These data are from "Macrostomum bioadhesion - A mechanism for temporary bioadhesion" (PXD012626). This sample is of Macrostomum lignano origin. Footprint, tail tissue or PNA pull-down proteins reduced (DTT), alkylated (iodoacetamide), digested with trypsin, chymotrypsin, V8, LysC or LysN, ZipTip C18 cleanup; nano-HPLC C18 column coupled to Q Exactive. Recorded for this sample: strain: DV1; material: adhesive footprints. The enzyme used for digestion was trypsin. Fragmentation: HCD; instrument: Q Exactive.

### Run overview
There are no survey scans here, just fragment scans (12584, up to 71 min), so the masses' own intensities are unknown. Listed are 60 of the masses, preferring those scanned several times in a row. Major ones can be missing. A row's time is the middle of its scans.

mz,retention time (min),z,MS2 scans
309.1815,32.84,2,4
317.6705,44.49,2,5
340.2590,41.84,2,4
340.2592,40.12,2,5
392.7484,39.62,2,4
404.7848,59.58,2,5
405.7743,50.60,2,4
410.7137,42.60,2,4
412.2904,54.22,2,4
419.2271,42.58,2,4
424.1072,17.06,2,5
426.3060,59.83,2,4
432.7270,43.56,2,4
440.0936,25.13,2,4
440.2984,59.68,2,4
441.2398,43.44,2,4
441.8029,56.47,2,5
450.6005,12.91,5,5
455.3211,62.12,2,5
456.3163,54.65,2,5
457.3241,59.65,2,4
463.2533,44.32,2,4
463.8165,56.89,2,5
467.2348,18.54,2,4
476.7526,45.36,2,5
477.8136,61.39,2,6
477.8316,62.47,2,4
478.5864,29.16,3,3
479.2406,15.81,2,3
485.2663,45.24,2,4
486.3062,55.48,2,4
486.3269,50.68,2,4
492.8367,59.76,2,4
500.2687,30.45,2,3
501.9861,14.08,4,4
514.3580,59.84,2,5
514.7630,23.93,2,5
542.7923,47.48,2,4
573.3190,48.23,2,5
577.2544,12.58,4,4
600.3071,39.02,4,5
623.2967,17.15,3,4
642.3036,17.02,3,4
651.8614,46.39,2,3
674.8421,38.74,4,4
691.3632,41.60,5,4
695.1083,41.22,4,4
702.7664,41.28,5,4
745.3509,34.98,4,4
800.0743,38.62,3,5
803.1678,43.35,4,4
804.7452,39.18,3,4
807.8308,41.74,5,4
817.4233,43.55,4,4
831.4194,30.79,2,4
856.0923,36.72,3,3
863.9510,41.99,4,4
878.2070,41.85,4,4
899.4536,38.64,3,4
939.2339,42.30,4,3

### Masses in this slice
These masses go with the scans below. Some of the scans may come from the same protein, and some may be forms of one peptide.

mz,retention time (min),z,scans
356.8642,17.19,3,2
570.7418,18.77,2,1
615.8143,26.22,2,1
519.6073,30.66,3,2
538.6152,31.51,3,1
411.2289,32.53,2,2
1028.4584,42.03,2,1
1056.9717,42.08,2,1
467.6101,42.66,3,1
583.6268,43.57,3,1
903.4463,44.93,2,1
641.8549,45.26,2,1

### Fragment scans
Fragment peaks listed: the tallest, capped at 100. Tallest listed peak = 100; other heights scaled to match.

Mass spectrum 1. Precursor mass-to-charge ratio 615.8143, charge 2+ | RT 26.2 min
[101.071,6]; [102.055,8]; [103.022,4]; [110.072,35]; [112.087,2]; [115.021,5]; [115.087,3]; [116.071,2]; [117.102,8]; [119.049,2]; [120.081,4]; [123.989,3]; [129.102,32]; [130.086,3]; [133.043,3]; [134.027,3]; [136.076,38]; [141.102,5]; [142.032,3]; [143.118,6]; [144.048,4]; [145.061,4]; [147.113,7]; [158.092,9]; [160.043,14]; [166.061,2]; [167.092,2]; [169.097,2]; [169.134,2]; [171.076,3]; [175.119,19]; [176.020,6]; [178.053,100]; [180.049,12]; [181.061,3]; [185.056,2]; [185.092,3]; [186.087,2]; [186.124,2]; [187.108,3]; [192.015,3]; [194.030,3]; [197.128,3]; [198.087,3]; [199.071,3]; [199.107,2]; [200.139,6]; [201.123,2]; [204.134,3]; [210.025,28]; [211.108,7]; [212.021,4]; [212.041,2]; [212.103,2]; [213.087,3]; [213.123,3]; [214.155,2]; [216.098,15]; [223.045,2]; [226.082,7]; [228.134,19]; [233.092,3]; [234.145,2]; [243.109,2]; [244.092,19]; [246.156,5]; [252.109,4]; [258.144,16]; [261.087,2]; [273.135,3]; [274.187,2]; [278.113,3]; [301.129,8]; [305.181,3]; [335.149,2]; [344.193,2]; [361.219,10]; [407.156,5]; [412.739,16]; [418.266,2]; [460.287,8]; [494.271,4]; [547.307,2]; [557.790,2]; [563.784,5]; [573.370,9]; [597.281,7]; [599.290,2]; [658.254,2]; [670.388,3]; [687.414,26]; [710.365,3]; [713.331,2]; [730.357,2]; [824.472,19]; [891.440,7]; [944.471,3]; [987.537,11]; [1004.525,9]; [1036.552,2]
Peptide: NEYHNLVSVR 99%
Peak labels: imm(Y) at 136.076, imm(H) at 110.072, y6 at 687.414, y7 at 824.472, b2 at 244.092, y1 at 175.119, y7++ at 412.739, a2 at 216.098, y8 at 987.537, y3 at 361.219, y5 at 573.370, y1-NH3 at 158.092, y4 at 460.287, imm(E) at 102.055, b2-H2O at 226.082, b3 at 407.156, y8++ at 494.271, y6-NH3 at 670.388, b5 at 658.254, imm(R-NH3) at 112.087, y2 at 274.187, y3-NH3 at 344.193

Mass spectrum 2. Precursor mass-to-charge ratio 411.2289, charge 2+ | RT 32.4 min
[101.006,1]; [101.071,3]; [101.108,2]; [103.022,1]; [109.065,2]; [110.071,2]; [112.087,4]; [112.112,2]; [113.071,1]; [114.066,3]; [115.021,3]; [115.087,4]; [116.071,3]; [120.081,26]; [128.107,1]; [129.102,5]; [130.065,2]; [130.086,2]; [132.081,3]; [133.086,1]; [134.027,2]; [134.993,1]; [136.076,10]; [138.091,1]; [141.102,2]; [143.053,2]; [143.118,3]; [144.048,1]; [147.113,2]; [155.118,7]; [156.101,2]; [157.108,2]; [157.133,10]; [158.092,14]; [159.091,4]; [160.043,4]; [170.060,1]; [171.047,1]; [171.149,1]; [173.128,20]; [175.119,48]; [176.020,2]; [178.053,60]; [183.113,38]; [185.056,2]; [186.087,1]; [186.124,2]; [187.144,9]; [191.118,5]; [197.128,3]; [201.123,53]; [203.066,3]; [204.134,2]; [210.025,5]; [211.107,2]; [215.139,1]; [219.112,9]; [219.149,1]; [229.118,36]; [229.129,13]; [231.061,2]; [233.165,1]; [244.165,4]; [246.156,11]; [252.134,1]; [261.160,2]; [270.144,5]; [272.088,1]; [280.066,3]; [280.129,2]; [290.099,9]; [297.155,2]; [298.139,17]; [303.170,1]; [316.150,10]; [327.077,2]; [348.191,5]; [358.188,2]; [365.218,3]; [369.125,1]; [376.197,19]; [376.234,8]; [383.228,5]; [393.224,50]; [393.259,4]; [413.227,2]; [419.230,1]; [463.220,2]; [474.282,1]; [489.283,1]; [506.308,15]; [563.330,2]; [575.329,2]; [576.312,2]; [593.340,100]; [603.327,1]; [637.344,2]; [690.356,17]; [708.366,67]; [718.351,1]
Peptide: LDSIFAR 99%
Peak labels: y5 at 593.340, y6 at 708.366, a2 at 201.123, y3 at 393.224, y1 at 175.119, b2 at 229.118, imm(F) at 120.081, y3-NH3 at 376.197, y6-H2O at 690.356, b3-H2O at 298.139, y4 at 506.308, y1-NH3 at 158.092, y2-NH3 at 229.129, y2 at 246.156, b3 at 316.150, FA internal at 219.112, SIF internal at 348.191, FA-CO internal at 191.118, imm(R-NH3) at 112.087, DS internal at 203.066, IF internal at 261.160, y5-H2O at 575.329, b2-H2O at 211.107, y1-H2O at 157.108, DS-H2O internal at 185.056, DSIF internal at 463.220, y4-NH3 at 489.283, SIFA internal at 419.230, IF-CO internal at 233.165

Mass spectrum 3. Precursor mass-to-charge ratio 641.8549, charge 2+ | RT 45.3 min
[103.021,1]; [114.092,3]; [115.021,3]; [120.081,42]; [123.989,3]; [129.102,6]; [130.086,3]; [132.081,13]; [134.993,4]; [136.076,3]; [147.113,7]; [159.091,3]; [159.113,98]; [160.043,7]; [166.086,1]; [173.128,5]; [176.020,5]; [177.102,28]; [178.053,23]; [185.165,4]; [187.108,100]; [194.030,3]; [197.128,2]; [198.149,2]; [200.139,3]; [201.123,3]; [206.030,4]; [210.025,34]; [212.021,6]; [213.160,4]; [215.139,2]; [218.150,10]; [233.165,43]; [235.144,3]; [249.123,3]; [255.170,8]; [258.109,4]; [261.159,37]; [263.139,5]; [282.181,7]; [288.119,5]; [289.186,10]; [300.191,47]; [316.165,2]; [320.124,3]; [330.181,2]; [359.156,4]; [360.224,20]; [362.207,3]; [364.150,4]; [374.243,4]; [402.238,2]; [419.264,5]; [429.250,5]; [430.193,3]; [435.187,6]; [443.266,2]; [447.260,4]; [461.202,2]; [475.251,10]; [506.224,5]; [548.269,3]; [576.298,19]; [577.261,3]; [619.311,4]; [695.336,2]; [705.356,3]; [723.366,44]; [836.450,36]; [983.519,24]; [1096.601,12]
Peptide: SVLFLFTDAAAK 99%
Peak labels: b2 at 187.108, a2 at 159.113, b3 at 300.191, y7 at 723.366, LF-CO internal at 233.165, imm(F) at 120.081, LF internal at 261.159, y8 at 836.450, y9 at 983.519, y4 at 360.224, y6 at 576.298, y10 at 1096.601, y2 at 218.150, y3 at 289.186, y5 at 475.251, b3-H2O at 282.181, y1 at 147.113, y1-H2O at 129.102, FTDA internal at 435.187, b4-H2O at 429.250, TDA internal at 288.119, a4 at 419.264, b4 at 447.260, VL internal at 213.160, DAA internal at 258.109, TDAA internal at 359.156, VL-CO internal at 185.165, LFL internal at 374.243, FTD internal at 364.150, y2-H2O at 200.139, y1-NH3 at 130.086, FT internal at 249.123, y7-H2O at 705.356, y2-NH3 at 201.123, LFT internal at 362.207

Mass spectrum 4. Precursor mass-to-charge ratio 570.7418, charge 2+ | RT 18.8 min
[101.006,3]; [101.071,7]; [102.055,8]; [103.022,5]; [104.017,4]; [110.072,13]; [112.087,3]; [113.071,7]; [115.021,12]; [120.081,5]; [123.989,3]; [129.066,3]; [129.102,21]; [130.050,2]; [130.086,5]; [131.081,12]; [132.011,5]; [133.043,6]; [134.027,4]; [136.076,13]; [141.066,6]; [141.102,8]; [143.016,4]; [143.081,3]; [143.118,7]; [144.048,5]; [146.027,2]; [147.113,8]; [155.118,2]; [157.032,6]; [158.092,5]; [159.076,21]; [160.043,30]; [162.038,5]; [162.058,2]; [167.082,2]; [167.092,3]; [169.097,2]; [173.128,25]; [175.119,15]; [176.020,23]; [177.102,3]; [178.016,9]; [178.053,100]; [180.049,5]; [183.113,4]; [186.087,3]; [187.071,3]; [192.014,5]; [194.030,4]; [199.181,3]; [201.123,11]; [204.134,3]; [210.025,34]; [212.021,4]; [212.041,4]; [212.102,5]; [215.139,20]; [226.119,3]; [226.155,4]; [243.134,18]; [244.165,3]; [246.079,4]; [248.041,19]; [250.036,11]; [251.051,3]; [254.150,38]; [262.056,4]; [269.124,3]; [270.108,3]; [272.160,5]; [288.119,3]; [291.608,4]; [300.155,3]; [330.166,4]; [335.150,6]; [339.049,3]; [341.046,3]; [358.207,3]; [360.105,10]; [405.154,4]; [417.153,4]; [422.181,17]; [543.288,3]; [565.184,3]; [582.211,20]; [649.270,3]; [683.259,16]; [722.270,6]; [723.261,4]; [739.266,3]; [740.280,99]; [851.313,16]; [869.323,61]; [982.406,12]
Peptide: ASLEGTC[+57.0215]SC[+57.0215]R 99%
Peak labels: y6 at 740.280, y7 at 869.323, b3-H2O at 254.150, b2 at 159.076, y4 at 582.211, y3 at 422.181, y5 at 683.259, y7-H2O at 851.313, y1 at 175.119, a2 at 131.081, y8 at 982.406, imm(E) at 102.055, b2-H2O at 141.066, imm(C(cam)) at 133.043, y2 at 335.150, y6-H2O at 722.270, b3 at 272.160, y1-NH3 at 158.092, SLE internal at 330.166, y3-NH3 at 405.154, LEG internal at 300.155, EGT-H2O internal at 270.108, EGT internal at 288.119, imm(R-NH3) at 112.087, y4-NH3 at 565.184, a3 at 244.165

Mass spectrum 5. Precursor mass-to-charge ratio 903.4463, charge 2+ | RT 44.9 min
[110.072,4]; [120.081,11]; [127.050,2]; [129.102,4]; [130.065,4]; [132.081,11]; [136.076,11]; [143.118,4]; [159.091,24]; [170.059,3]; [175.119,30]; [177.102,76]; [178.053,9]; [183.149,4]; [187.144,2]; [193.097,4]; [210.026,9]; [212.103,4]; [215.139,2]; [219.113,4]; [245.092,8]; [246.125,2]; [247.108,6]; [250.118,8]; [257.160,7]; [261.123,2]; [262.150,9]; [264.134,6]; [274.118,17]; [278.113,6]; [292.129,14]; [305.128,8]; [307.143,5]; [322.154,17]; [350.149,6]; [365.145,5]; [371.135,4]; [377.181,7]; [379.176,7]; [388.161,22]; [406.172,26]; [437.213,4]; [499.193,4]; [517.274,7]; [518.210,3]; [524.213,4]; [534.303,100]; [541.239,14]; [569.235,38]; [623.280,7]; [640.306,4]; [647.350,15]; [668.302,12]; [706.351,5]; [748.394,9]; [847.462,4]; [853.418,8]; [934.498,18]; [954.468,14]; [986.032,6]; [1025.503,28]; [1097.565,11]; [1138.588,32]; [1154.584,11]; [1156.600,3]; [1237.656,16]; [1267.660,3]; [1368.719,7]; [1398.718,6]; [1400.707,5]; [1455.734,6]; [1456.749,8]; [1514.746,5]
Peptide: [+57.0215]-FSNYVIATFGDPYVR 75%
Peak labels: y4 at 534.303, a1 at 177.102, b4 at 569.235, y10 at 1138.588, y1 at 175.119, y9 at 1025.503, b3 at 406.172, b3-H2O at 388.161, b2-H2O at 274.118, y11 at 1237.656, a4 at 541.239, y8 at 954.468, b2 at 292.129, b5 at 668.302, imm(F) at 120.081, imm(Y) at 136.076, NY-CO internal at 250.118, y7 at 853.418, y4-NH3 at 517.274, y2-NH3 at 257.160, NYV internal at 377.181, a2 at 264.134, NY internal at 278.113, y6 at 706.351, y12 at 1400.707, SNY internal at 365.145, a5 at 640.306, PY internal at 261.123

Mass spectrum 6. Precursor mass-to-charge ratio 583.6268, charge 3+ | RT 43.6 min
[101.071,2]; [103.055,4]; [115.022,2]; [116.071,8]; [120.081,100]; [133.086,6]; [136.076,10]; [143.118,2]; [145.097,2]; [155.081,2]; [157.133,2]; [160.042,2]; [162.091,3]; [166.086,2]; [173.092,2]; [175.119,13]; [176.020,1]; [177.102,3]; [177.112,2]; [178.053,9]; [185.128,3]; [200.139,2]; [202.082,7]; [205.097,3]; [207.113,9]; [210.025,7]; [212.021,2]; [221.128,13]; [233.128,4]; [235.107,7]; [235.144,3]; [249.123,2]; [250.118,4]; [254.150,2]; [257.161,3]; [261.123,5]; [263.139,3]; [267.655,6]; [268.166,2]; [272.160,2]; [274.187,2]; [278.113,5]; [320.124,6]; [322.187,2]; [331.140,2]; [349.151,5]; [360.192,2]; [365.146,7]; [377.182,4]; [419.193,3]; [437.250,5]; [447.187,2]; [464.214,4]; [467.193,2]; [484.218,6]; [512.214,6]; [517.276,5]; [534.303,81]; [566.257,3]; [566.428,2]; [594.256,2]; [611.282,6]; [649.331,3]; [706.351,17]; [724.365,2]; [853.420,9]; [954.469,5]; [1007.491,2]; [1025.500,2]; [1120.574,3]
Peptide: FSNYVIATFGDPYVR 99%
Peak labels: imm(F) at 120.081, y4 at 534.303, y6 at 706.351, y1 at 175.119, TF-CO internal at 221.128, imm(Y) at 136.076, a2 at 207.113, y7 at 853.420, SN internal at 202.082, SNY internal at 365.146, b2 at 235.107, b4 at 512.214, a4 at 484.218, b5 at 611.282, y4++ at 267.655, FGD internal at 320.124, NY internal at 278.113, b3 at 349.151, y4-NH3 at 517.276, y3 at 437.250, PY internal at 261.123, y8 at 954.469, PY-CO internal at 233.128, NYV internal at 377.182, SNYV internal at 464.214, NY-CO internal at 250.118, FG internal at 205.097, YV-CO internal at 235.144, y5 at 649.331, y10-H2O at 1120.574, y2-NH3 at 257.161, IA internal at 185.128, YV internal at 263.139, FG-CO internal at 177.102, AT-CO internal at 145.097, y9-H2O at 1007.491, TF internal at 249.123, IA-CO internal at 157.133, b3-H2O at 331.140, AT-H2O internal at 155.081, y2 at 274.187, PYV internal at 360.192, y9 at 1025.500, AT internal at 173.092, b5-NH3 at 594.256, b6 at 724.365

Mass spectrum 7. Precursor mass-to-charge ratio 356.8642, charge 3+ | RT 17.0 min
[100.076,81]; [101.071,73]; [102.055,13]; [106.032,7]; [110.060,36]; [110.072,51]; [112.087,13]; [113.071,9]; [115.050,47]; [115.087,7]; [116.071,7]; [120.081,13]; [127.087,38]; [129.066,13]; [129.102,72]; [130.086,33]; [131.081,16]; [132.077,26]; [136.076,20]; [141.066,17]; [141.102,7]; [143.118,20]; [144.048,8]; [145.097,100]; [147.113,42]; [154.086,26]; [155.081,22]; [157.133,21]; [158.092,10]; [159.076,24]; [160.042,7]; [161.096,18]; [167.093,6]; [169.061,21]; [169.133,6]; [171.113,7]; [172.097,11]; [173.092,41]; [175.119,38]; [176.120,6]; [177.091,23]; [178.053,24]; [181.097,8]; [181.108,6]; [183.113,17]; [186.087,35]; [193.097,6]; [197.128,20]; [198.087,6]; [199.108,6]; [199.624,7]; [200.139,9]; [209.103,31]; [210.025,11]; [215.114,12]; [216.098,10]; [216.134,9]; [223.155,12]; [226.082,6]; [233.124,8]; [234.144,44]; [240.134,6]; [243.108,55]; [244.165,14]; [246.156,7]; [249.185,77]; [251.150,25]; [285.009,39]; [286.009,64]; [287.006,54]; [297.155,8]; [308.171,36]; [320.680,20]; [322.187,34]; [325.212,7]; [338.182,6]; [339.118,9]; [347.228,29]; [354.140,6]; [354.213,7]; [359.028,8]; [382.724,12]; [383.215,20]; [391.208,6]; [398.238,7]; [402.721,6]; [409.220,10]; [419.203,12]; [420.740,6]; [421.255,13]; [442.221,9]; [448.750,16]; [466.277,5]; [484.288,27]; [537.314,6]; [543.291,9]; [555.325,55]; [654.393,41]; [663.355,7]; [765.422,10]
Peptide: ATGGQVAHLSK 99%
Peak labels: a2 at 145.097, imm(Q) at 101.071, y1-H2O at 129.102, y5 at 555.325, GGQ internal at 243.108, imm(H) at 110.072, y2 at 234.144, y1 at 147.113, b2 at 173.092, y6 at 654.393, VAH internal at 308.171, AHL internal at 322.187, y1-NH3 at 130.086, y3 at 347.228, y4 at 484.288, b2-H2O at 155.081, y7-NH3++ at 383.215, y9++ at 448.750, VAHL internal at 421.255, y7-H2O++ at 382.724, b9-H2O++ at 409.220, TGG internal at 216.098, y7-NH3 at 765.422, y2-H2O at 216.134, TGG-H2O internal at 198.087, HLS internal at 338.182, y5-H2O at 537.314, y4-H2O at 466.277

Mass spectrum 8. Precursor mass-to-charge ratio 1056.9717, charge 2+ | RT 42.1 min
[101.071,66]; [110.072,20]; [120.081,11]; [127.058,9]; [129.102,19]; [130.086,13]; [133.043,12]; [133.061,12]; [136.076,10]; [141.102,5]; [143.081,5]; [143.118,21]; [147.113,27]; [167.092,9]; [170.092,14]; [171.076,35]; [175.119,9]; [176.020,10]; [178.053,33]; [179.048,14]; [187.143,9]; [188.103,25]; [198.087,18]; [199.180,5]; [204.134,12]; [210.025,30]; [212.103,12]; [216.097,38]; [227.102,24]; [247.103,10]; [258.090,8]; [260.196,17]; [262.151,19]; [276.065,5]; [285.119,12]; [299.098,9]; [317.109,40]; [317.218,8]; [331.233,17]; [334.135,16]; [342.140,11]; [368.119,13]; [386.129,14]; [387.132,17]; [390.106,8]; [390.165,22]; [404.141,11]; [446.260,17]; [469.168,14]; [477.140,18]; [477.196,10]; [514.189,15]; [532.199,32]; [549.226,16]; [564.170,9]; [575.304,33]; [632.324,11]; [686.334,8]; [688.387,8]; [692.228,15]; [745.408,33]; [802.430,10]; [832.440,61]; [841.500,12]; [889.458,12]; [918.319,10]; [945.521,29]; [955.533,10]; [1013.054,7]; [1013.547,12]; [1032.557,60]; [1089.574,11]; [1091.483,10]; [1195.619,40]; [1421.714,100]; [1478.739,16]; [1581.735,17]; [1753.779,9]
Peptide: [+57.0215]-ASSGGDC[+57.0215]PEYSLSGIEDALK 60%
Peak labels: y13 at 1421.714, a1 at 101.071, y8 at 832.440, y10 at 1032.557, SGGD internal at 317.109, y11 at 1195.619, b2 at 216.097, y5 at 575.304, y7 at 745.408, b6 at 532.199, y9 at 945.521, y1 at 147.113, a2 at 188.103, PE internal at 227.102, PEY internal at 390.165, y1-H2O at 129.102, b2-H2O at 198.087, y14 at 1581.735, y2 at 260.196, y3 at 331.233, C[+57.0215]PE internal at 387.132, y4 at 446.260, b7 at 692.228, b6-H2O at 514.189, y1-NH3 at 130.086, imm(C(cam)) at 133.043, b3-H2O at 285.119, b4-H2O at 342.140, b9 at 918.319, imm(Y) at 136.076, PEYS internal at 477.196, y16 at 1753.779, y6 at 688.387, GGDC[+57.0215] internal at 390.106, C[+57.0215]P internal at 258.090, DC[+57.0215] internal at 276.065

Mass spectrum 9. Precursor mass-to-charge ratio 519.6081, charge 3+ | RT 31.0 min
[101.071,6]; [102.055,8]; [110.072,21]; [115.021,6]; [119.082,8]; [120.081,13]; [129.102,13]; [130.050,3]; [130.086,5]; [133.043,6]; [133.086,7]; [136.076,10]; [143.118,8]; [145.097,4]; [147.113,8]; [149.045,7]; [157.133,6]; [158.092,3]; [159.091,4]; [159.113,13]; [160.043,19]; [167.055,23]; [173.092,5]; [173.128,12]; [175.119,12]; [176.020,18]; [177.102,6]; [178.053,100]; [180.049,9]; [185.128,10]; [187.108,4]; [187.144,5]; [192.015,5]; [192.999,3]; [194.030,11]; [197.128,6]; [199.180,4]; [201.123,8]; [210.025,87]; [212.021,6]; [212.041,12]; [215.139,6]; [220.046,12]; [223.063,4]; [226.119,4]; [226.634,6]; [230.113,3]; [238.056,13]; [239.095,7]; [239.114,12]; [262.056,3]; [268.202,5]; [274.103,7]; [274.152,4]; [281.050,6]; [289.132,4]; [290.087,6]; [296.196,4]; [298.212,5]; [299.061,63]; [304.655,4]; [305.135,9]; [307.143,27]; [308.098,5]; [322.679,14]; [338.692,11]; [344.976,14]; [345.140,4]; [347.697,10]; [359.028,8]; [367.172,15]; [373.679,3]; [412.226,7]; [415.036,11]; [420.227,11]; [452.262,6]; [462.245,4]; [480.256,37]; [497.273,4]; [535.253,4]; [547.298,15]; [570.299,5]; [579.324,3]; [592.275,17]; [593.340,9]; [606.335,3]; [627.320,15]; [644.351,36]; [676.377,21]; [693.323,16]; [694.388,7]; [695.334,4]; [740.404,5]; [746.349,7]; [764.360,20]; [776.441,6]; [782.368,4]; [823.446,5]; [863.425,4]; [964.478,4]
Peptide: HTQIITVATGDLC[+57.0215]K 99%
Peak labels: b4 at 480.256, y2 at 307.143, b6-H2O at 676.377, imm(H) at 110.072, y7 at 764.360, y5 at 592.275, y6 at 693.323, b3 at 367.172, y1-H2O at 129.102, b2 at 239.114, b6-H2O++ at 338.692, y3 at 420.227, b6++ at 347.697, b5 at 593.340, y1 at 147.113, TGD internal at 274.103, b6 at 694.388, y7-H2O at 746.349, imm(C(cam)) at 133.043, a4 at 452.262, imm(Q) at 101.071, y1-NH3 at 130.086, b4-H2O at 462.245, y4 at 535.253, y8 at 863.425, y2-H2O at 289.132, ATGD internal at 345.140, y9 at 964.478, ATG internal at 230.113, y7-H2O++ at 373.679

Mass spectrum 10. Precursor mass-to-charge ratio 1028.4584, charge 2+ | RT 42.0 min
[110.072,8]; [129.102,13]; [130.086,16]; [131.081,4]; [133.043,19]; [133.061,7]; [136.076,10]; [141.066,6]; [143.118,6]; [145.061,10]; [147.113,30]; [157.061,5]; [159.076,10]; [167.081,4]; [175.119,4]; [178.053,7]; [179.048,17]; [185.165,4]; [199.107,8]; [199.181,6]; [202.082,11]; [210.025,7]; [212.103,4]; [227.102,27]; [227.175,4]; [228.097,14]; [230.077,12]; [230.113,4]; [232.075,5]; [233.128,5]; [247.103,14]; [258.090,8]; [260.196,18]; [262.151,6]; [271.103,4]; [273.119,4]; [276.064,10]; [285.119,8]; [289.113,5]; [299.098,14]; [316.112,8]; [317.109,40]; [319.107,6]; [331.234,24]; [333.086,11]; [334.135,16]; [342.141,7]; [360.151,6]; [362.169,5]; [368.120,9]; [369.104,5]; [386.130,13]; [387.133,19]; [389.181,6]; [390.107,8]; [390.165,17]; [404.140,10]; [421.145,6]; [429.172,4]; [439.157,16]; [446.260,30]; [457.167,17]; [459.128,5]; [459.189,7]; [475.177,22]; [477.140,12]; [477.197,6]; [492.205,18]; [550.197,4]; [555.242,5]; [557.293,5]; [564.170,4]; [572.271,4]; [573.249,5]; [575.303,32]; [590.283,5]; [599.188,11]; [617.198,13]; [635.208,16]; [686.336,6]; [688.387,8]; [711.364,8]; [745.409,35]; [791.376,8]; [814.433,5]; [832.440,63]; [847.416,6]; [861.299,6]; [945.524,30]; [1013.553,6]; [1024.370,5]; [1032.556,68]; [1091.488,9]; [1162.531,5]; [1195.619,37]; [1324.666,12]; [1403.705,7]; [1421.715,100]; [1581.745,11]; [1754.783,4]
Peptide: ASSGGDC[+57.0215]PEYSLSGIEDALK 99%
Peak labels: y13 at 1421.715, y10 at 1032.556, y8 at 832.440, SGGD internal at 317.109, y11 at 1195.619, y7 at 745.409, y5 at 575.303, y9 at 945.524, y1 at 147.113, y4 at 446.260, PE internal at 227.102, y3 at 331.234, b6 at 475.177, imm(C(cam)) at 133.043, C[+57.0215]PE internal at 387.133, y2 at 260.196, b6-H2O at 457.167, PEY internal at 390.165, y1-NH3 at 130.086, b7 at 635.208, b3-H2O at 228.097, y1-H2O at 129.102, b7-H2O at 617.198, y12 at 1324.666, GGD internal at 230.077, y14 at 1581.745, SGG internal at 202.082, GDC[+57.0215] internal at 333.086, b2 at 159.076, SG internal at 145.061, DC[+57.0215] internal at 276.064, imm(Y) at 136.076, y14++ at 791.376, GGDC[+57.0215] internal at 390.107, y6 at 688.387, PE-CO internal at 199.107, b4-H2O at 285.119, y13++ at 711.364, C[+57.0215]P internal at 258.090, EDA internal at 316.112, b5-H2O at 342.141, y13-H2O at 1403.705, PEYS internal at 477.197, b9 at 861.299, b2-H2O at 141.066, b5 at 360.151, y5-H2O at 557.293, PEYSL internal at 590.283, y8-H2O at 814.433, b10 at 1024.370, SSGG internal at 289.113, C[+57.0215]PEY internal at 550.197, a2 at 131.081

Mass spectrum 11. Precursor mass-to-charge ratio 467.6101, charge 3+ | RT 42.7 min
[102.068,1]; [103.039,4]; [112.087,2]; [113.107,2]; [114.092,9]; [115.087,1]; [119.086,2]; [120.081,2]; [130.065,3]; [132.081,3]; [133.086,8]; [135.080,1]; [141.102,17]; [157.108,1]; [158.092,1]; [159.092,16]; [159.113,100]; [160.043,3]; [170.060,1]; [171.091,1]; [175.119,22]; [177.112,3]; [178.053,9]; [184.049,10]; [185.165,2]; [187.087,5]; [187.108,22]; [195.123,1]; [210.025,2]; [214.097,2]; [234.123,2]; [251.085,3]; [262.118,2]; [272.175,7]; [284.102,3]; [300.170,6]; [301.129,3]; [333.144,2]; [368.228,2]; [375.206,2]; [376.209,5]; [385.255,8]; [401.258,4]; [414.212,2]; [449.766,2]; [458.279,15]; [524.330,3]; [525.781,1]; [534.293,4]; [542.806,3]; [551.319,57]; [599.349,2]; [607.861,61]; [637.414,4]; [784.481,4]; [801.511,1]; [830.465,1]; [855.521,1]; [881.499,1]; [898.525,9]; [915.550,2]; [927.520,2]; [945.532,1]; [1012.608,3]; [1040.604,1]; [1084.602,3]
Peptide: SVIWNFIRPIR 99%
Peak labels: a2 at 159.113, y9++ at 607.861, y8++ at 551.319, y1 at 175.119, b2 at 187.108, imm(W) at 159.092, y7++ at 458.279, y7-NH3 at 898.525, y3 at 385.255, IW-CO internal at 272.175, IW internal at 300.170, y6-NH3 at 784.481, y5-NH3 at 637.414, y6++ at 401.258, WN internal at 301.129, y4-NH3 at 524.330, y8-NH3 at 1084.602, y8-NH3++ at 542.806, y7 at 915.550, imm(F) at 120.081, IWN internal at 414.212, y3-NH3 at 368.228, y7-NH3++ at 449.766, y9-NH3++ at 599.349, NF-CO internal at 234.123, imm(R-NH3) at 112.087, NF internal at 262.118, y1-H2O at 157.108, y6 at 801.511, y1-NH3 at 158.092

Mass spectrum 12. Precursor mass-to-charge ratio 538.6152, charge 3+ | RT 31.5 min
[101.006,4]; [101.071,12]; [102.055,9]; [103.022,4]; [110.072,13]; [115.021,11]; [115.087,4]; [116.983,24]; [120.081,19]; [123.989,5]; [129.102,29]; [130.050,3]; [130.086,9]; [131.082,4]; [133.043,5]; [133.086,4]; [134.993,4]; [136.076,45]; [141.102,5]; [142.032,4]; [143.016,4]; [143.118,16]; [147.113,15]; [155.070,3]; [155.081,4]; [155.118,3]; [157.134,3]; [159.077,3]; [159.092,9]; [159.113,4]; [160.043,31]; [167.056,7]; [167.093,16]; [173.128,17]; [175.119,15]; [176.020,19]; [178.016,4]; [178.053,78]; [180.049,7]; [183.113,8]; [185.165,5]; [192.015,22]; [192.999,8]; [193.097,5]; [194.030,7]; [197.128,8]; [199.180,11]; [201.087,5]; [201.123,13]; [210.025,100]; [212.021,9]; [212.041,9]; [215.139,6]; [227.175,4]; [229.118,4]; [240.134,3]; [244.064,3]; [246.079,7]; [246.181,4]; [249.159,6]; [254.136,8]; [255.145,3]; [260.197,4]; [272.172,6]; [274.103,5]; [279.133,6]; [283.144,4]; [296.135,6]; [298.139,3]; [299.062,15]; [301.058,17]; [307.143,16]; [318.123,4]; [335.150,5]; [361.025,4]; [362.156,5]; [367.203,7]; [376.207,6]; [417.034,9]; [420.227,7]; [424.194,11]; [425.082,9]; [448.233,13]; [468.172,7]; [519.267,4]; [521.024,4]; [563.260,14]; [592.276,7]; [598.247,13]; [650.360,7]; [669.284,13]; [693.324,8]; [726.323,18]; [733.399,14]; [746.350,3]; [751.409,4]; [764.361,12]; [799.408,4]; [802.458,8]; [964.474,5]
Peptide: [+57.0215]-HTQIITVATGDLC[+57.0215]K 35% / H[+57.0215]TQIITVATGDLC[+57.0215]K 35%
Positional isomers that this scan does not fully resolve.
Peak labels under the best match: y1-H2O at 129.102, a1 at 167.093, y2 at 307.143, y1 at 147.113, b6-H2O at 733.399, imm(H) at 110.072, y7 at 764.361, imm(Q) at 101.071, b3 at 424.194, y1-NH3 at 130.086, y6 at 693.324, y5 at 592.276, b6-H2O++ at 367.203, b5 at 650.360, y3 at 420.227, b2 at 296.135, b6++ at 376.207, imm(C(cam)) at 133.043, y9 at 964.474, b6 at 751.409, b4-H2O at 519.267, y7-H2O at 746.350

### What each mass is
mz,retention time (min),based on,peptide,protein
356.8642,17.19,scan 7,ATGGQVAHLSK,VWFA domain-containing protein (A0A267GJ37)
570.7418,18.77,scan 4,ASLEGTC[+57.0215]SC[+57.0215]R,VWFA domain-containing protein (A0A267GJ37)
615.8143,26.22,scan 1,NEYHNLVSVR,VWFA domain-containing protein (A0A267GJ37)
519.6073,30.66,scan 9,HTQIITVATGDLC[+57.0215]K,VWFA domain-containing protein (A0A267GJ37)
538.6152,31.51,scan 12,[+57.0215]-HTQIITVATGDLC[+57.0215]K (only a guess),"VWFA domain-containing protein (A0A267GJ37), if the peptide is right"
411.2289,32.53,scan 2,LDSIFAR,VWFA domain-containing protein (A0A267GJ37)
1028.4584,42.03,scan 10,ASSGGDC[+57.0215]PEYSLSGIEDALK,VWFA domain-containing protein (A0A267GJ37)
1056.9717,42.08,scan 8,[+57.0215]-ASSGGDC[+57.0215]PEYSLSGIEDALK (uncertain),"VWFA domain-containing protein (A0A267GJ37), if the peptide is right"
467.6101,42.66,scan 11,SVIWNFIRPIR,VWFA domain-containing protein (A0A267GJ37)
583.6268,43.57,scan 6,FSNYVIATFGDPYVR,VWFA domain-containing protein (A0A267GJ37)
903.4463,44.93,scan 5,[+57.0215]-FSNYVIATFGDPYVR (uncertain),"VWFA domain-containing protein (A0A267GJ37), if the peptide is right"
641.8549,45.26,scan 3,SVLFLFTDAAAK,VWFA domain-containing protein (A0A267GJ37)

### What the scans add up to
- Scans 1, 2, 3, 4, 6, 7, 9, 10 and 11: 9 peptides of VWFA domain-containing protein (BOX15_Mlig022224g1, A0A267GJ37). These scans cover residues 117-147, 153-164, 199-208, 249-258, 338-352, 367-373, 425-438 and 454-464 of its 4112 residues. Scans 5, 8 and 12 may belong here too.